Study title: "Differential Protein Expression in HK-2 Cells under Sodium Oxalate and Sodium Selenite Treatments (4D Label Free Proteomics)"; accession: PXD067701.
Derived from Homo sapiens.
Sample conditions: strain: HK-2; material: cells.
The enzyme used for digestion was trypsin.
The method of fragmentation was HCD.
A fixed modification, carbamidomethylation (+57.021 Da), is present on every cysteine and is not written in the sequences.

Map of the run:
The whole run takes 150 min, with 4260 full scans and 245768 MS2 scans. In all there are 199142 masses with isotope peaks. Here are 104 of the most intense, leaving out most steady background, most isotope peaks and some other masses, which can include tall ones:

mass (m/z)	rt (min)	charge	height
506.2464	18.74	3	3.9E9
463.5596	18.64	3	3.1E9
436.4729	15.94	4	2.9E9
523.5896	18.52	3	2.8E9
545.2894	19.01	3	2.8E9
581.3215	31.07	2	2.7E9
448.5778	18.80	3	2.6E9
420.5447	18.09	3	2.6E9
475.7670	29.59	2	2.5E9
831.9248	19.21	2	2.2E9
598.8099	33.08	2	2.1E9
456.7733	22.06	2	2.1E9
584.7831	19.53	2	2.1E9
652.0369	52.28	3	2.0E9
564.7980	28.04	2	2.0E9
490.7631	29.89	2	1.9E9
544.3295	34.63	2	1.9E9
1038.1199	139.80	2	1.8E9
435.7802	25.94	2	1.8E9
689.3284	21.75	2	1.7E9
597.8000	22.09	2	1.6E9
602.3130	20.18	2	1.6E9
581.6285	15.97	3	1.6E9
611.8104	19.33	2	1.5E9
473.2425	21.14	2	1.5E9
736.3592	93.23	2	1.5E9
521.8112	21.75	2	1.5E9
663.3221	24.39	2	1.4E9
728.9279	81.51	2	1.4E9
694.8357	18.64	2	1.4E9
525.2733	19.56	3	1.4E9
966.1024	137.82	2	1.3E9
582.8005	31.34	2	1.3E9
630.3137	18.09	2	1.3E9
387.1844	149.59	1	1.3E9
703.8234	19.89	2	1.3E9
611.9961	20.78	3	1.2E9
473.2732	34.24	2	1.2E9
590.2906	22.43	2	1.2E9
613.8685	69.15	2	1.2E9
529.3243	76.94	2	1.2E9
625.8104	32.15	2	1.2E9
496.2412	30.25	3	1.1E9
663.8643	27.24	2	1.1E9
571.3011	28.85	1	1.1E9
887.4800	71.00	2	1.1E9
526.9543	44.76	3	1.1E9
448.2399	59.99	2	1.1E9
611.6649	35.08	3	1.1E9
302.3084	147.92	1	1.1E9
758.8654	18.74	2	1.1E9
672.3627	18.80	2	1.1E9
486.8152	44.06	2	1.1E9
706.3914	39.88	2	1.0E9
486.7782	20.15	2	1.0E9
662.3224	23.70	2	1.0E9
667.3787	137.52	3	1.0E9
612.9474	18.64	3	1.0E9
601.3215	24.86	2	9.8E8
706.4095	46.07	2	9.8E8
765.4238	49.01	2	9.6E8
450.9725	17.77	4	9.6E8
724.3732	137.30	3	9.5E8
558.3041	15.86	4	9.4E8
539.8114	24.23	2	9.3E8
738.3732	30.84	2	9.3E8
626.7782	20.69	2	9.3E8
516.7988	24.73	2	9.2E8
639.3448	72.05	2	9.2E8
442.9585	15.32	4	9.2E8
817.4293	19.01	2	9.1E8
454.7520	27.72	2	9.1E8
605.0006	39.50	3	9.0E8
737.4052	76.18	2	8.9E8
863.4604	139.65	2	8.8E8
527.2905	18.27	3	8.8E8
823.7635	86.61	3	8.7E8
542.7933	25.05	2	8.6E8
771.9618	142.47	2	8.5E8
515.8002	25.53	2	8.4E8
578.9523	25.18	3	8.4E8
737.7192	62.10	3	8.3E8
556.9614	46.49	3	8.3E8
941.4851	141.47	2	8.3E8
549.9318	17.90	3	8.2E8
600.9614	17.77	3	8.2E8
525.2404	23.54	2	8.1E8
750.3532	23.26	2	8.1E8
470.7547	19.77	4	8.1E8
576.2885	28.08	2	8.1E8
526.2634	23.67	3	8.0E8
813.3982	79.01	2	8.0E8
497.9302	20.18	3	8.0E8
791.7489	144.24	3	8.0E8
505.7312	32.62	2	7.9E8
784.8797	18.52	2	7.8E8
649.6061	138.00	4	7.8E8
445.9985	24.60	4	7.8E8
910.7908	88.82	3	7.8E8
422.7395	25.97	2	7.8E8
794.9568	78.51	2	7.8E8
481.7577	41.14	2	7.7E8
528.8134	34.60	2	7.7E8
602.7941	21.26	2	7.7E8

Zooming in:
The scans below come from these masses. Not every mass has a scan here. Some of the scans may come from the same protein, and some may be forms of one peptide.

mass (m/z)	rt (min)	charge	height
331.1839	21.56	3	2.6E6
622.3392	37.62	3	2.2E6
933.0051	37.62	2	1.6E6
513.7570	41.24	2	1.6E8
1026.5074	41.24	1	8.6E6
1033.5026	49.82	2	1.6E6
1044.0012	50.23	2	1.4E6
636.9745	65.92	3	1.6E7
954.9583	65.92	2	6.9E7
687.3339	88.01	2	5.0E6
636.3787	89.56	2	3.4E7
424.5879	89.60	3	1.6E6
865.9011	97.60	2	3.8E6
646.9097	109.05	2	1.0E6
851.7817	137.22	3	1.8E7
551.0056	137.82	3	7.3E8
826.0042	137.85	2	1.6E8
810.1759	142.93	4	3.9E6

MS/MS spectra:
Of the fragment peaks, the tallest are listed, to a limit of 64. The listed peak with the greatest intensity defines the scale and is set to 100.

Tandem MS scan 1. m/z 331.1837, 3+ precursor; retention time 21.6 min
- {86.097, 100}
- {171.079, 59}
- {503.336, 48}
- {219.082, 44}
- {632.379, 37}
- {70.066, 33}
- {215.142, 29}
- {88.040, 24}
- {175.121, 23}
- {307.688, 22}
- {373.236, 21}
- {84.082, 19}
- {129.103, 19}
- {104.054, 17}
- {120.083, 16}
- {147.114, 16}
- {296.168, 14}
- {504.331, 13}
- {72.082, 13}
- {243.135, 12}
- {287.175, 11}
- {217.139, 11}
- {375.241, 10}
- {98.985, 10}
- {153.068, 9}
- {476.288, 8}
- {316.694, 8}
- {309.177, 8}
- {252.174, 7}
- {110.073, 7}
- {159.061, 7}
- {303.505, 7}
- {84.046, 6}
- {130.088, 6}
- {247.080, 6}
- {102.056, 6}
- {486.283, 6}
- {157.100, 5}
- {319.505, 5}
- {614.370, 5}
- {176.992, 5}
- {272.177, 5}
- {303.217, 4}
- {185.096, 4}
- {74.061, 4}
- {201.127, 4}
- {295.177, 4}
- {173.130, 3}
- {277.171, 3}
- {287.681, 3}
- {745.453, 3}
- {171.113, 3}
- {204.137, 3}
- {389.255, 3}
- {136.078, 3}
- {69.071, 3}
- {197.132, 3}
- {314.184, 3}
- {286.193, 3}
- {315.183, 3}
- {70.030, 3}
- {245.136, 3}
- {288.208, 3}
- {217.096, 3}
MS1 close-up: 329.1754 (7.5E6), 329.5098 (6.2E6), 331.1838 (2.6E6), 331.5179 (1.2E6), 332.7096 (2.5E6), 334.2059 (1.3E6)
Explained peaks:
y1 +K: 147.114
y1^2: 74.061
y2 +R: 303.217
y4 +SI: 503.336
y4^2: 252.174
y5 +E: 632.379
y5^2: 316.694
y6^2 +L: 373.236
b2 +DM: 247.080
y1-H2O: 129.103
y1-NH3: 130.088
y2-NH3: 286.193
y5-H2O: 614.370
y5-H2O^2: 307.688
a1: 88.040
a2: 219.082
internal SI-CO: 173.130
internal SI: 201.127
internal LE-CO: 215.142
internal ML-CO: 217.139
internal LE: 243.135
internal ML: 245.136
imm. E-H2O: 84.046
imm. K-NH3: 84.082
imm. L/I: 86.097
imm. E: 102.056
imm. M: 104.054
ID: DMLESIRK (99%)
Protein: Annexin A2 (ANXA2, P07355) (or a close relative)

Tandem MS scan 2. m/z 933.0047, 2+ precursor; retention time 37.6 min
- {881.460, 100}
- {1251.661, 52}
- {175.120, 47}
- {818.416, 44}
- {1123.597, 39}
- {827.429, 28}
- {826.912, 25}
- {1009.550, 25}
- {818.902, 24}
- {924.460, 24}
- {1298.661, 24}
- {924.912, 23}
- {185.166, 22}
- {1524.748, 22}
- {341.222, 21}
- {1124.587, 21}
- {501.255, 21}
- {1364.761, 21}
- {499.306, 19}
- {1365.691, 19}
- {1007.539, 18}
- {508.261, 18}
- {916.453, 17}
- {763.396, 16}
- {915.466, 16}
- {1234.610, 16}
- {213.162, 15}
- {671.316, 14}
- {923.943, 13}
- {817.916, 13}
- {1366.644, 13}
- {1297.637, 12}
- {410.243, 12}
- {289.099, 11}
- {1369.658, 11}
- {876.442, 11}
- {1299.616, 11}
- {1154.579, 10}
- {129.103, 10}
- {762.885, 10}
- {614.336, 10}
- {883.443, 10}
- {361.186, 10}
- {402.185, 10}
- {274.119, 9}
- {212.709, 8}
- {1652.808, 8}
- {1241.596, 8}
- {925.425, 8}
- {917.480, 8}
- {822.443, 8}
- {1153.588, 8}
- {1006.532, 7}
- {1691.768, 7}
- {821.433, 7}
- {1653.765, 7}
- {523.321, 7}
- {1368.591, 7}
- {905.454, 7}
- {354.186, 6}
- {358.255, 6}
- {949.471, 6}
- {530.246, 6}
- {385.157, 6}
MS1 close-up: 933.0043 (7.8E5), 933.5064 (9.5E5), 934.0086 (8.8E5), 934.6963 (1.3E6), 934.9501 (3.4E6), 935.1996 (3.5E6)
Explained peaks:
y1 +R: 175.120
y3 +AD: 361.186
y4 +F: 508.261
y5 +Y: 671.316
y7 +PL: 881.460
y8 +K: 1009.550
y9 +N: 1123.597
y10 +Q: 1251.661
y11 +I: 1364.761
y12 +C: 1524.748
y12^2: 762.885
y13 +Q: 1652.808
y13^2: 826.912
y14^2 +V: 876.442
b2 +LV: 213.162
b3 +Q: 341.222
b4 +C: 501.255
b5 +I: 614.336
y10-NH3: 1234.610
y13-H2O^2: 817.916
y13-NH3^2: 818.416
a2: 185.166
precursor-NH3^2: 924.460
internal QC: 289.099
internal QCI: 402.185
internal QCIQ: 530.246
ID: LVQCIQNKPLYFADR (99%)
Protein: Annexin A2 (ANXA2, P07355)

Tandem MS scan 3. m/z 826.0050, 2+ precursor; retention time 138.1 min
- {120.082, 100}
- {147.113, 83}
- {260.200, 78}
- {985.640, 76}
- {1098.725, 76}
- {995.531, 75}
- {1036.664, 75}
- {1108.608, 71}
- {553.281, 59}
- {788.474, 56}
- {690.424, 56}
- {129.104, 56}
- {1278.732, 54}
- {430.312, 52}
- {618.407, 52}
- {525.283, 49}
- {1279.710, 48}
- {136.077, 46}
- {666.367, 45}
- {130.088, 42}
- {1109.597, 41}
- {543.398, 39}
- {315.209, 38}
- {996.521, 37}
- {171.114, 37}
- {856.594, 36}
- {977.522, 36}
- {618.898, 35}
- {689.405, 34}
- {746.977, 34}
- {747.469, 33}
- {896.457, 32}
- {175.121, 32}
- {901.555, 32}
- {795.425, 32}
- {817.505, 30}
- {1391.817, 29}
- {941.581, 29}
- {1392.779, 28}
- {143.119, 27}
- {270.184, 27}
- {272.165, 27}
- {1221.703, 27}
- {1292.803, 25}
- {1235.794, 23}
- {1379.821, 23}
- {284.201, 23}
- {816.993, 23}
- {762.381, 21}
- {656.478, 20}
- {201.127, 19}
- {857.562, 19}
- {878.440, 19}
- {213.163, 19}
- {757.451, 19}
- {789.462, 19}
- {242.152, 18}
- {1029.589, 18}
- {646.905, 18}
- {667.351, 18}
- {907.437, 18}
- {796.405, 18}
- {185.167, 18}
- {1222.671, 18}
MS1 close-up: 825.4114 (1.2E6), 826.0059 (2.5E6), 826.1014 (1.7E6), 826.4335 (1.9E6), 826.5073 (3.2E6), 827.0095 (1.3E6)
Explained peaks:
y1 +K: 147.113
y2 +L: 260.200
y4 +GL: 430.312
y5 +L: 543.398
y6 +I: 656.478
y8 +TV: 856.594
y9 +E: 985.640
y10 +L: 1098.725
y11 +H: 1235.794
y11^2: 618.407
y12 +G: 1292.803
y12^2: 646.905
y13 +S: 1379.821
y13^2: 690.424
y14^2 +L: 746.977
b3 +SAL: 272.165
b6 +SGH: 553.281
b7 +L: 666.367
b9 +ET: 896.457
b10 +V: 995.531
b11 +I: 1108.608
b12 +L: 1221.703
b13 +G: 1278.732
b14 +L: 1391.817
y1-H2O: 129.104
y1-NH3: 130.088
b9-H2O: 878.440
b10-H2O: 977.522
a6: 525.283
precursor-H2O^2: 816.993
precursor-NH3^2: 817.505
internal LG-CO: 143.119
internal LG: 171.114
internal VI-CO: 185.167
internal LS: 201.127
internal VI: 213.163
internal ILG: 284.201
ID: SALSGHLETVILGLLK (99%)
Protein: Annexin A2 (ANXA2, P07355) (or a close relative)

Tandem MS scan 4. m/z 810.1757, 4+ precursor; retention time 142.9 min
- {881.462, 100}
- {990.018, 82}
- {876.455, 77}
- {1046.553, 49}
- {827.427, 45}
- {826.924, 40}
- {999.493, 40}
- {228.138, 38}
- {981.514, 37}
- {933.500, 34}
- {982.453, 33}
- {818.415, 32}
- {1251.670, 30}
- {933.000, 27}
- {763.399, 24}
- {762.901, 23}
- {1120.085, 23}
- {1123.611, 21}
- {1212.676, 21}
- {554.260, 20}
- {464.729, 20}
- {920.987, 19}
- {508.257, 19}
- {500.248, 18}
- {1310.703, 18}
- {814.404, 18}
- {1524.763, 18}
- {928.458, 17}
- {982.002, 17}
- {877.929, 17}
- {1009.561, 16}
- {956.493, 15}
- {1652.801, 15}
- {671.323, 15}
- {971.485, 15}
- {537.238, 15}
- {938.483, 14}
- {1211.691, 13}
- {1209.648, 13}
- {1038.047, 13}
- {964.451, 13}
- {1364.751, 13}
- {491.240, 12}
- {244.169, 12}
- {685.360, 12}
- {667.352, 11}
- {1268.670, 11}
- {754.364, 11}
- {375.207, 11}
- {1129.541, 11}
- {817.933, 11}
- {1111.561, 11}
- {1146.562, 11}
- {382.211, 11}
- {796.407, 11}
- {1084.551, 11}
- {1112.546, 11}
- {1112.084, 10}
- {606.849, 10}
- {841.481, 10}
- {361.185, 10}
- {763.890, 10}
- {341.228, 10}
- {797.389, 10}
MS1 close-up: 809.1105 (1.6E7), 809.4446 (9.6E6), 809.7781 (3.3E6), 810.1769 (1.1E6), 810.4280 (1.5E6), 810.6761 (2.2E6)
Relative to scan 2, this peptide measures about 1372.68 Da heavier. Shared peaks include scan 2's y8, y9, y10, y11, y12, y12^2, y13^2 and y14^2.
Explained peaks:
y3 +ADR: 361.185
y4 +F: 508.257
y5 +Y: 671.323
y7 +PL: 881.462
y8 +K: 1009.561
y9 +N: 1123.611
y9^3: 375.207
y10 +Q: 1251.670
y11 +I: 1364.751
y12 +C: 1524.763
y12^2: 762.901
y13^2 +Q: 826.924
y14^2 +V: 876.455
y15^2 +L: 933.000
y16^2 +N: 990.018
y17^2 +L: 1046.553
y18^2 +F: 1120.085
b6: 685.360
b7 +E: 814.404
b8^2 +N: 464.729
b9 +A: 999.493
b9^2: 500.248
b10 +F: 1146.562
y13-H2O^2: 817.933
y13-NH3^2: 818.415
y16-NH3^2: 981.514
y17-NH3^2: 1038.047
y21-NH3^2: 1268.670
b3-H2O: 382.211
b5-H2O: 554.260
b6-H2O: 667.352
b7-H2O: 796.407
b7-NH3: 797.389
b9-NH3: 982.453
b9-H2O^2: 491.240
b10-NH3: 1129.541
b16-H2O^2: 928.458
a9: 971.485
internal LN: 228.138
y12^2 isotope: 763.399
y13^2 isotope: 827.427
y15^2 isotope: 933.500
ID: (carb)-EVKGDLENAFLNLVQCIQNKPLYFADR (55%); alternatively EVK(carb)GDLENAFLNLVQCIQNKPLYFADR (20%)
These differ only in where the modification sits.
Protein: Annexin A2 (ANXA2, P07355), if the peptide is right

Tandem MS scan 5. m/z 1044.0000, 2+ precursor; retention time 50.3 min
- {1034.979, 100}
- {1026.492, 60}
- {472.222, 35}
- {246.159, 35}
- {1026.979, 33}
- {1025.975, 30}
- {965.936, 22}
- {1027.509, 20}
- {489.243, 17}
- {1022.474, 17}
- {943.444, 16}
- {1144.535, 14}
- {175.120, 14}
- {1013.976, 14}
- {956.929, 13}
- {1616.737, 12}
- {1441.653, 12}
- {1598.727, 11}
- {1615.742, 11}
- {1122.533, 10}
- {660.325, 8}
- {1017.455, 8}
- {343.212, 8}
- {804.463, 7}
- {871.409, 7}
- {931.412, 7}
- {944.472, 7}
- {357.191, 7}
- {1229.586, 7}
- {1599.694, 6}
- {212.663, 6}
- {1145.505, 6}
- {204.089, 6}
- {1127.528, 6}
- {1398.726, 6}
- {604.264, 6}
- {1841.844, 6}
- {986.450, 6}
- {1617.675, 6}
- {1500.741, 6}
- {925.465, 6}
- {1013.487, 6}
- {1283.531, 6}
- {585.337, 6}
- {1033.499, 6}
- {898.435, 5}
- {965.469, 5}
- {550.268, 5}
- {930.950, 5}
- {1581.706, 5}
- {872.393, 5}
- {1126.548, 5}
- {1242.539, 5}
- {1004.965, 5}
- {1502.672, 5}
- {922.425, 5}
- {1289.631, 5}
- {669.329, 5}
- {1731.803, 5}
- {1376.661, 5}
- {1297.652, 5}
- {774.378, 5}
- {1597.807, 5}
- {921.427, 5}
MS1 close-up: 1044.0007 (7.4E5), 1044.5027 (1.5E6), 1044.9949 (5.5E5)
Explained peaks:
y1 +R: 175.120
y2 +A: 246.159
y4 +QD: 489.243
y5 +D: 604.264
y9: 1144.535
y14: 1615.742
y17^2 +AED: 965.936
b3 +RAE: 357.191
b4 +D: 472.222
b9: 943.444
b14: 1598.727
b16 +QD: 1841.844
b16^2: 921.427
b17^2 +A: 956.929
y10-NH3: 1242.539
b14-NH3: 1581.706
precursor-H2O^2: 1034.979
y14 isotope: 1616.737
ID: RAEDGSVIDYELIDQDAR and a sodium ion in place of a proton (+21.982 Da), position not fixed by the fragments (40%)
Protein: Annexin A2 (ANXA2, P07355), if the peptide is right

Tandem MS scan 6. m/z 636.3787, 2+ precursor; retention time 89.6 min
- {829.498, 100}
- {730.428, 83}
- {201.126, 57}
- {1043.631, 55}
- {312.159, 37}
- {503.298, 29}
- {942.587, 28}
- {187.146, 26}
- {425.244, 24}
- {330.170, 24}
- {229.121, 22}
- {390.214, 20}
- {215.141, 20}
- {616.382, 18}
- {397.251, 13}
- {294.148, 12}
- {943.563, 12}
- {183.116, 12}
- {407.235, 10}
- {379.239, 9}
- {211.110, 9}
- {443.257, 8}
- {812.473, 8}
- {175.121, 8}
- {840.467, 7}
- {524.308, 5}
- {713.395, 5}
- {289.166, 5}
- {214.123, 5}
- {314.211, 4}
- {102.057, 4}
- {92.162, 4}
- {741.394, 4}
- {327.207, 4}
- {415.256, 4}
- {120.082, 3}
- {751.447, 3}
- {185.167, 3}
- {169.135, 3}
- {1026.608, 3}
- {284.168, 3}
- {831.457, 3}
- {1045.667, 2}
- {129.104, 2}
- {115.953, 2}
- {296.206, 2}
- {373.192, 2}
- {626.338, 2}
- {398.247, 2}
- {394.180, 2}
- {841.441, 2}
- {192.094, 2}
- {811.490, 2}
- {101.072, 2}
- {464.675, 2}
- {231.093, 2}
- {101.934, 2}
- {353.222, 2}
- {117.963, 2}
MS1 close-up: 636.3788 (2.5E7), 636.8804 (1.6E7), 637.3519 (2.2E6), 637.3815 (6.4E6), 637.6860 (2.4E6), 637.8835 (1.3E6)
Explained peaks:
y1 +R: 175.121
y2 +N: 289.166
y3 +T: 390.214
y4 +L: 503.298
y5 +I: 616.382
y6 +N: 730.428
y7 +V: 829.498
y7^2: 415.256
y8 +I: 942.587
y9 +T: 1043.631
b2 +EV: 229.121
b3 +T: 330.170
b4 +I: 443.257
y3-NH3: 373.192
y6-NH3: 713.395
y7-H2O: 811.490
y7-NH3: 812.473
y9-NH3: 1026.608
b2-H2O: 211.110
b3-H2O: 312.159
b4-H2O: 425.244
b5-H2O: 524.308
b7-H2O: 751.447
a1: 102.057
a2: 201.126
internal TI-CO: 187.146
internal VN: 214.123
internal TI: 215.141
internal VTI: 314.211
internal IVN: 327.207
ID: EVTIVNILTNR (99%)
Protein: Annexin A2 (ANXA2, P07355)

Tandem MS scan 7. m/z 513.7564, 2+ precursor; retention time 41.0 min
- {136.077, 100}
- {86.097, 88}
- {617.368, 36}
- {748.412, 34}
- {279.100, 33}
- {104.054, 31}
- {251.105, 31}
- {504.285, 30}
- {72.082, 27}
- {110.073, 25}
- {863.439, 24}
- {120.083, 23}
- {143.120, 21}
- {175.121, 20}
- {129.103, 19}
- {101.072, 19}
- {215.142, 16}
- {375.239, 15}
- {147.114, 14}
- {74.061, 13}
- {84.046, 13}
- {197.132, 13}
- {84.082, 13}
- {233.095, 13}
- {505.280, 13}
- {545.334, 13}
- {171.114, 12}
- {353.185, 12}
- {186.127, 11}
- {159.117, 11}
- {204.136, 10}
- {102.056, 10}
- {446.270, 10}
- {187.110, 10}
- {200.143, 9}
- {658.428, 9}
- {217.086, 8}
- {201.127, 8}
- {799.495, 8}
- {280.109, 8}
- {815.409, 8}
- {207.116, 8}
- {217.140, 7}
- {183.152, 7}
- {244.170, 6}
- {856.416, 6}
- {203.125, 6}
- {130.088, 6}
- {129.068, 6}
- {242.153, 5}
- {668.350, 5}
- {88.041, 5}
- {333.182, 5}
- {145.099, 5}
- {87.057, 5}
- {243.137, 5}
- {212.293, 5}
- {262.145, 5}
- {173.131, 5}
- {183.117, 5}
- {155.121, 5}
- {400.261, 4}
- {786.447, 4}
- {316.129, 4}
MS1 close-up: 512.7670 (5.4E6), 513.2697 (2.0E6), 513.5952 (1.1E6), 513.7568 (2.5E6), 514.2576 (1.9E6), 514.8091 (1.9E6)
Explained peaks:
y1 +R: 175.121
y3 +SI: 375.239
y4 +E: 504.285
y5 +L: 617.368
y6 +M: 748.412
y7 +D: 863.439
b2 +YD: 279.100
a2: 251.105
internal SI-CO: 173.131
internal SI-H2O: 183.117
internal SI: 201.127
internal LE-CO: 215.142
internal ES: 217.086
internal LE: 243.137
imm. E-H2O: 84.046
imm. L/I: 86.097
imm. D: 88.041
imm. E: 102.056
imm. M: 104.054
imm. Y: 136.077
ID: YDMLESIR (99%)
Protein: Annexin A2 (ANXA2, P07355) (or a close relative)

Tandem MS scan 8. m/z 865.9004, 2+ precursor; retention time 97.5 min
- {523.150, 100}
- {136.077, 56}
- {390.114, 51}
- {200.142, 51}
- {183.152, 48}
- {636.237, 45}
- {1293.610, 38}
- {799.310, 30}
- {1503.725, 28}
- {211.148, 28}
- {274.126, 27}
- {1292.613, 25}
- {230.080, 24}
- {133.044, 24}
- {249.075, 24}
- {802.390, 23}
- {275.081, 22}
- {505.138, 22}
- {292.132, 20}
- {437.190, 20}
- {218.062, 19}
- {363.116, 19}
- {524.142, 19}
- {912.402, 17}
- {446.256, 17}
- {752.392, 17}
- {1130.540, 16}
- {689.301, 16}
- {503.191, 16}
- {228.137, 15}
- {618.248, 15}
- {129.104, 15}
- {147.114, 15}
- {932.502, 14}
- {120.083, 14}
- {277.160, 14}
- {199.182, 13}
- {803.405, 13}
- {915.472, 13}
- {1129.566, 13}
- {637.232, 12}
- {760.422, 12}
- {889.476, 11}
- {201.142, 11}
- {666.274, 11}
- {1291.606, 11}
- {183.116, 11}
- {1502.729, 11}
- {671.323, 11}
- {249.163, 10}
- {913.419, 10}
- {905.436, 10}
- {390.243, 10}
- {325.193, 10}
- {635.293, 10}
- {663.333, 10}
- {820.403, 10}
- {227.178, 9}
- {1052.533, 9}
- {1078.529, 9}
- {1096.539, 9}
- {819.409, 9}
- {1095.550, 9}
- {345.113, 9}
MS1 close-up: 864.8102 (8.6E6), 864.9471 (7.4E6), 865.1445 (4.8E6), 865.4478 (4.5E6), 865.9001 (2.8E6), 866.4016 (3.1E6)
Explained peaks:
y2 +DD: 249.075
y4 +GG: 363.116
y5 +C: 523.150
y6 +L: 636.237
y7 +Y: 799.310
y8 +L: 912.402
b5: 635.293
b7 +AL: 819.409
b8 +L: 932.502
b9 +Y: 1095.550
y4-H2O: 345.113
y5-H2O: 505.138
b5-NH3: 618.248
b6-NH3: 689.301
b7-NH3: 802.390
b8-NH3: 915.472
b9-NH3: 1078.529
internal GGD: 230.080
internal CGGD: 390.114
internal LLY: 390.243
internal YLC: 437.190
imm. C(cam): 133.044
imm. Y: 136.077
ID: GDYQK(carb)ALLYLCGGDD (40%)
Protein: Annexin A2 (ANXA2, P07355) (or a close relative), if the peptide is right

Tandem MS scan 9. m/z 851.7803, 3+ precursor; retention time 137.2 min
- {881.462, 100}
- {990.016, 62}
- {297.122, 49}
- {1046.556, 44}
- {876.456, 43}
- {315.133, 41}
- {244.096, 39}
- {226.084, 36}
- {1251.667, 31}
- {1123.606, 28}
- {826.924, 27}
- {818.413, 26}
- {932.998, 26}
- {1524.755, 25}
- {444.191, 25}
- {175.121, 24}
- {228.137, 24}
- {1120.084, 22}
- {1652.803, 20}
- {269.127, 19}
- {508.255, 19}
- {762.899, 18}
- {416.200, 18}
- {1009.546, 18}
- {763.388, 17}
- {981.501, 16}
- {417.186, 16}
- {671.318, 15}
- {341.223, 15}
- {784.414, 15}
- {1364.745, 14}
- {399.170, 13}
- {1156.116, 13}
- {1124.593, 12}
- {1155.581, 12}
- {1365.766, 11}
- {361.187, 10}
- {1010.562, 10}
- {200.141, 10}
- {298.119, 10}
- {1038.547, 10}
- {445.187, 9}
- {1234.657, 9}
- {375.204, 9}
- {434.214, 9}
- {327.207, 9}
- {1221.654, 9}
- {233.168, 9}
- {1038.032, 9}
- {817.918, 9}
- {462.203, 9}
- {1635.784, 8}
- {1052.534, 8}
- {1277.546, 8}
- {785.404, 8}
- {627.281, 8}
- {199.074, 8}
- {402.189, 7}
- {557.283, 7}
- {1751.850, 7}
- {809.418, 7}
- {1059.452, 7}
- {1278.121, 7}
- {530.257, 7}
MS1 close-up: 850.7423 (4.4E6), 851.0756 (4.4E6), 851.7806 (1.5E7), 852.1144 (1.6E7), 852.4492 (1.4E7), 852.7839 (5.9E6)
Compared with scan 2, this peptide measures about 688.32 Da heavier. Shared peaks include scan 2's y9, y10, y11, y12, y12^2, y13, y13^2 and y14^2.
Explained peaks:
y1 +R: 175.121
y3 +AD: 361.187
y4 +F: 508.255
y5 +Y: 671.318
y6 +L: 784.414
y7 +P: 881.462
y8 +K: 1009.546
y9 +N: 1123.606
y10 +Q: 1251.667
y11 +I: 1364.745
y12 +C: 1524.755
y12^2: 762.899
y13 +Q: 1652.803
y13^2: 826.924
y14^2 +V: 876.456
y15^2 +L: 932.998
y16^2 +N: 990.016
y17^2 +L: 1046.556
y18^2 +F: 1120.084
b2 +EN: 244.096
b3 +A: 315.133
b4 +F: 462.203
y10-NH3: 1234.657
y13-NH3: 1635.784
y13-H2O^2: 817.918
y13-NH3^2: 818.413
y16-NH3^2: 981.501
y17-NH3^2: 1038.032
b2-H2O: 226.084
b3-H2O: 297.122
b4-H2O: 444.191
b5-H2O: 557.283
b7-NH3: 785.404
internal LN-CO: 200.141
internal LN: 228.137
internal NLV: 327.207
internal LNL: 341.223
internal FLN: 375.204
ID: ENAFLNLVQCIQNKPLYFADR (99%)
Protein: Annexin A2 (ANXA2, P07355)

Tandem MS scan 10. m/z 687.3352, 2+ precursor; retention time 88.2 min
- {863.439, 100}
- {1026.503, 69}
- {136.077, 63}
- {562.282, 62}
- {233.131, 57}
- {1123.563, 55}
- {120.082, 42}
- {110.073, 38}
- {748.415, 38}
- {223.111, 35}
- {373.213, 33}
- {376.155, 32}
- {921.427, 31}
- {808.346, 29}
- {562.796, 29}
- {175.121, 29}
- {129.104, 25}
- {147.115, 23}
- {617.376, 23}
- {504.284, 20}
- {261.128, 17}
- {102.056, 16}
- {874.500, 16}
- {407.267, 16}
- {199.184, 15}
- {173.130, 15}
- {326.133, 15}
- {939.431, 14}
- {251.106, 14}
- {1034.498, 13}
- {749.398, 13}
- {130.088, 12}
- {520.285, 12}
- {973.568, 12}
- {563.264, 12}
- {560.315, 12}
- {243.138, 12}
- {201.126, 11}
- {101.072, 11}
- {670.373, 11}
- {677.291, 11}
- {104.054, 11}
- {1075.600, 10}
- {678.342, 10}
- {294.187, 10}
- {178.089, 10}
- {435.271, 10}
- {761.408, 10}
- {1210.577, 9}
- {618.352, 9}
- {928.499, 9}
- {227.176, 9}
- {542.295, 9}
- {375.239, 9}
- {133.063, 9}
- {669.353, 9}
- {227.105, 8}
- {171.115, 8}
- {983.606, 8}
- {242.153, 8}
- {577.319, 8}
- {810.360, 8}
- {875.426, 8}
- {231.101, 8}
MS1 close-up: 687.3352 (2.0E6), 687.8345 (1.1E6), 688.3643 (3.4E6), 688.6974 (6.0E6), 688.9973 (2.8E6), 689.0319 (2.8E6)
Relative to scan 7, this peptide measures about 347.16 Da heavier. The peaks in common include scan 7's y1, y3, y4, y6 and y7.
Explained peaks:
y1 +R: 175.121
y3 +SI: 375.239
y4 +E: 504.284
y6 +ML: 748.415
y7 +D: 863.439
y8 +Y: 1026.503
y9 +P: 1123.563
y9^2: 562.282
b2 +YS: 251.106
a2: 223.111
internal PYD: 376.155
imm. E: 102.056
imm. M: 104.054
imm. Y: 136.077
ID: YSPYDMLESIR (99%)
Protein: Annexin A2 (ANXA2, P07355) (or a close relative)

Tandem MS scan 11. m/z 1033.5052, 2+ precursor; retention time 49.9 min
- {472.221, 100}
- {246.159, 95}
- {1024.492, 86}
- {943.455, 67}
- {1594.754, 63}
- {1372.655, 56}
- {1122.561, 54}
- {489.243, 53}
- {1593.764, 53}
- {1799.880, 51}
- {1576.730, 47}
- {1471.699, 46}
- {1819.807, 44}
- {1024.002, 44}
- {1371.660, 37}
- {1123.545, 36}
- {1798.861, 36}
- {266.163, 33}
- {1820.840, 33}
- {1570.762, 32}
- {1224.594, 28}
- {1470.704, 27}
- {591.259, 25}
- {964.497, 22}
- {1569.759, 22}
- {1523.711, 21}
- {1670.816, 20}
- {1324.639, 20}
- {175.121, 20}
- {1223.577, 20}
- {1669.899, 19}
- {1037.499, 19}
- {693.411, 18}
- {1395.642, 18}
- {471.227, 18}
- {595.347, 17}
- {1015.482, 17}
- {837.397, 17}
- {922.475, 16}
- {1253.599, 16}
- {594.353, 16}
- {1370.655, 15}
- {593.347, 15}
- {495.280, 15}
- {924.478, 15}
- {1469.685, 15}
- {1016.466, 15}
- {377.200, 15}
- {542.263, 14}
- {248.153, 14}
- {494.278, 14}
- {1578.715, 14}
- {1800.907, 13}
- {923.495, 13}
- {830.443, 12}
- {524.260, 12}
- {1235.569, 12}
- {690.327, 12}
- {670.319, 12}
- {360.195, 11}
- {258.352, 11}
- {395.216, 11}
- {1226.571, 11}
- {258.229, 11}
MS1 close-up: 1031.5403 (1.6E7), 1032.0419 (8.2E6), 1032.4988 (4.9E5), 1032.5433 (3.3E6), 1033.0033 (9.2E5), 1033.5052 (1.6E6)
Explained peaks:
y1 +R: 175.121
y2 +A: 246.159
y4 +QD: 489.243
y7 +LID: 830.443
y9 +YE: 1122.561
y14: 1593.764
b4: 472.221
b9: 943.455
b11 +YE: 1235.569
b14 +LID: 1576.730
b16 +QD: 1819.807
y4-H2O: 471.227
y16-NH3: 1820.840
precursor-H2O^2: 1024.002
precursor-NH3^2: 1024.492
y14 isotope: 1594.754
ID: RAEDGSVIDYELIDQDAR as its M+1 isotope (35%); alternatively RAEDGSVIDYELIDQ(deam)DAR (5%)
The 1 Da shift has two readings: isotope or deamidation.
Protein: Annexin A2 (ANXA2, P07355), if the peptide is right

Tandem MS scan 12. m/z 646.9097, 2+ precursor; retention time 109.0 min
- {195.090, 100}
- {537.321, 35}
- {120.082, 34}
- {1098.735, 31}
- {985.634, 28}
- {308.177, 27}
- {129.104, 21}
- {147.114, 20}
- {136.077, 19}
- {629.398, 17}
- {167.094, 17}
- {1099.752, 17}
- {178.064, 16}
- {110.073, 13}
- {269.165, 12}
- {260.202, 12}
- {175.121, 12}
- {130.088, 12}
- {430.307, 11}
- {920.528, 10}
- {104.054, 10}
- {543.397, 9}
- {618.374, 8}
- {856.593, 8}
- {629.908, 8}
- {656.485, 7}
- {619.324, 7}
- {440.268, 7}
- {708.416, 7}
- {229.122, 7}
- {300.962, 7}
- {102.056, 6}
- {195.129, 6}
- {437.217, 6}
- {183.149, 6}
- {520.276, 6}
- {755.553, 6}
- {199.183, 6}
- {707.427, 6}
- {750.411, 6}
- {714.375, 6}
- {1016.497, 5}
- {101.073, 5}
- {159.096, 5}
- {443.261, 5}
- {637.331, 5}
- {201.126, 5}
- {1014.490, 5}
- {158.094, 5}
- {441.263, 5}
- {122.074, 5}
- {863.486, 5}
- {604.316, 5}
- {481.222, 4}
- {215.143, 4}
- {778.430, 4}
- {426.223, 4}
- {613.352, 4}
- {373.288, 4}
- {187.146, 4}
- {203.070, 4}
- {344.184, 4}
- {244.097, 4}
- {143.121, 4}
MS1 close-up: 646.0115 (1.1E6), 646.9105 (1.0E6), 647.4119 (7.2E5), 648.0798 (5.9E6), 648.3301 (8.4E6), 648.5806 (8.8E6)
Against scan 3, this peptide measures about 358.19 Da lighter. The peaks in common include scan 3's y1, y2, y4, y5, y6, y8, y9 and y10. Shifted by that mass: scan 3's b6 to 195.090 (b2 here), b7 to 308.177 (b3 here), b10 to 637.331 (b6 here), b11 to 750.411 (b7 here), b13 to 920.528 (b9 here).
Explained peaks:
y1 +K: 147.114
y2 +L: 260.202
y3 +L: 373.288
y4 +G: 430.307
y5 +L: 543.397
y6 +I: 656.485
y7 +V: 755.553
y8 +T: 856.593
y9 +E: 985.634
y10 +L: 1098.735
b2 +GH: 195.090
b3 +L: 308.177
b4 +E: 437.217
b6 +TV: 637.331
b7 +I: 750.411
b8 +L: 863.486
b9 +G: 920.528
y1-H2O: 129.104
y1-NH3: 130.088
b6-H2O: 619.324
a2: 167.094
internal TV: 201.126
internal LET: 344.184
imm. E: 102.056
imm. H: 110.073
ID: GHLETVILGLLK (99%)
Protein: Annexin A2 (ANXA2, P07355) (or a close relative)

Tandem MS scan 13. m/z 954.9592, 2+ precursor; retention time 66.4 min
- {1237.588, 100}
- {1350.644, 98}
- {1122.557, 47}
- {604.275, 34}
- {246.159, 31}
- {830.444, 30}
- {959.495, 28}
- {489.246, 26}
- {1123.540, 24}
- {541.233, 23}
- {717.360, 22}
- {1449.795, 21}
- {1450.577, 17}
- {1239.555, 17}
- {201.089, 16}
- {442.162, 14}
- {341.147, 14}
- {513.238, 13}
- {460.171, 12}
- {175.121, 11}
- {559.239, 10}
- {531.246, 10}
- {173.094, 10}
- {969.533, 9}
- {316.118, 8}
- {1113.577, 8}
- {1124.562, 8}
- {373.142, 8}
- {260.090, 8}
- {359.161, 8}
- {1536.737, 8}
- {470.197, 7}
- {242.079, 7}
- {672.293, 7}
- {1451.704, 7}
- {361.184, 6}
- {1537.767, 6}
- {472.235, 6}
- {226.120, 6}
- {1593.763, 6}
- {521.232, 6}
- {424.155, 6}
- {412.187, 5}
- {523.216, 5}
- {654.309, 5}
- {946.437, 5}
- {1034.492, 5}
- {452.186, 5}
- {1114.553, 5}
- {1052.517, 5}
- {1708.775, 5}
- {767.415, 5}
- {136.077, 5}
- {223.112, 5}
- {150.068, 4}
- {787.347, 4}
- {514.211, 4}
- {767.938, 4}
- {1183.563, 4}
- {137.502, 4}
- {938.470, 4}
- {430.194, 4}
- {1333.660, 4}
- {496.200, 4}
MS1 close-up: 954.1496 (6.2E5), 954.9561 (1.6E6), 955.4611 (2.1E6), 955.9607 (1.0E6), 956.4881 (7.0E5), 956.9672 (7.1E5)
Explained peaks:
y1 +R: 175.121
y2 +A: 246.159
y3 +D: 361.184
y4 +Q: 489.246
y5 +D: 604.275
y6 +I: 717.360
y7 +L: 830.444
y8 +E: 959.495
y9 +Y: 1122.557
y10 +D: 1237.588
y11 +I: 1350.644
y13 +SV: 1536.737
y14 +G: 1593.763
b2 +AE: 201.089
b3 +D: 316.118
b4 +G: 373.142
b5 +S: 460.171
b6 +V: 559.239
b8 +ID: 787.347
y11-NH3: 1333.660
b5-H2O: 442.162
b6-H2O: 541.233
b7-H2O: 654.309
a2: 173.094
a6: 531.246
precursor-NH3^2: 946.437
internal DGS-H2O: 242.079
internal DGS: 260.090
internal DGSV: 359.161
internal IDYE: 521.232
imm. Y: 136.077
ID: AEDGSVIDYELIDQDAR (99%)
Protein: Annexin A2 (ANXA2, P07355)

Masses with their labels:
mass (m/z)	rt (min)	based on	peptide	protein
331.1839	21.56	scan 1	DMLESIRK	ANXA2 (or a close relative)
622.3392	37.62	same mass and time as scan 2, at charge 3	LVQCIQNKPLYFADR	ANXA2
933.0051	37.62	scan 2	LVQCIQNKPLYFADR	ANXA2
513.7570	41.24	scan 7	YDMLESIR	ANXA2 (or a close relative)
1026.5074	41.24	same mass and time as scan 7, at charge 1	YDMLESIR	ANXA2 (or a close relative)
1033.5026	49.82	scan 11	RAEDGSVIDYELIDQDAR as its M+1 isotope (only a guess)	ANXA2, if the peptide is right
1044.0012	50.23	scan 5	RAEDGSVIDYELIDQDAR + a sodium ion in place of a proton (+21.982 Da) (site open) (only a guess)	ANXA2, if the peptide is right
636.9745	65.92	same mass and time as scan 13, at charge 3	AEDGSVIDYELIDQDAR	ANXA2
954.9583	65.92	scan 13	AEDGSVIDYELIDQDAR	ANXA2
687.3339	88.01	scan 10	YSPYDMLESIR	ANXA2 (or a close relative)
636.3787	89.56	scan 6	EVTIVNILTNR	ANXA2
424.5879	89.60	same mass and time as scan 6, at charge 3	EVTIVNILTNR	ANXA2
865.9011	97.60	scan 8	GDYQK(carb)ALLYLCGGDD (only a guess)	ANXA2 (or a close relative), if the peptide is right
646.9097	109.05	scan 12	GHLETVILGLLK	ANXA2 (or a close relative)
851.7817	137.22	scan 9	ENAFLNLVQCIQNKPLYFADR	ANXA2
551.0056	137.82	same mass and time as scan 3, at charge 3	SALSGHLETVILGLLK	ANXA2 (or a close relative)
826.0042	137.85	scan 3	SALSGHLETVILGLLK	ANXA2 (or a close relative)
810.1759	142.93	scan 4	(carb)-EVKGDLENAFLNLVQCIQNKPLYFADR (uncertain)	ANXA2, if the peptide is right

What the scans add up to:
- Scans 1, 2, 3, 6, 7, 9, 10, 12 and 13: 9 peptides of Annexin A2 (ANXA2, P07355). These scans cover residues 53-63, 89-104, 180-196, 235-246 and 253-273 of its 339 residues. 5 of the peptides could also come from a close relative. Scans 4, 5, 8 and 11 may belong here too.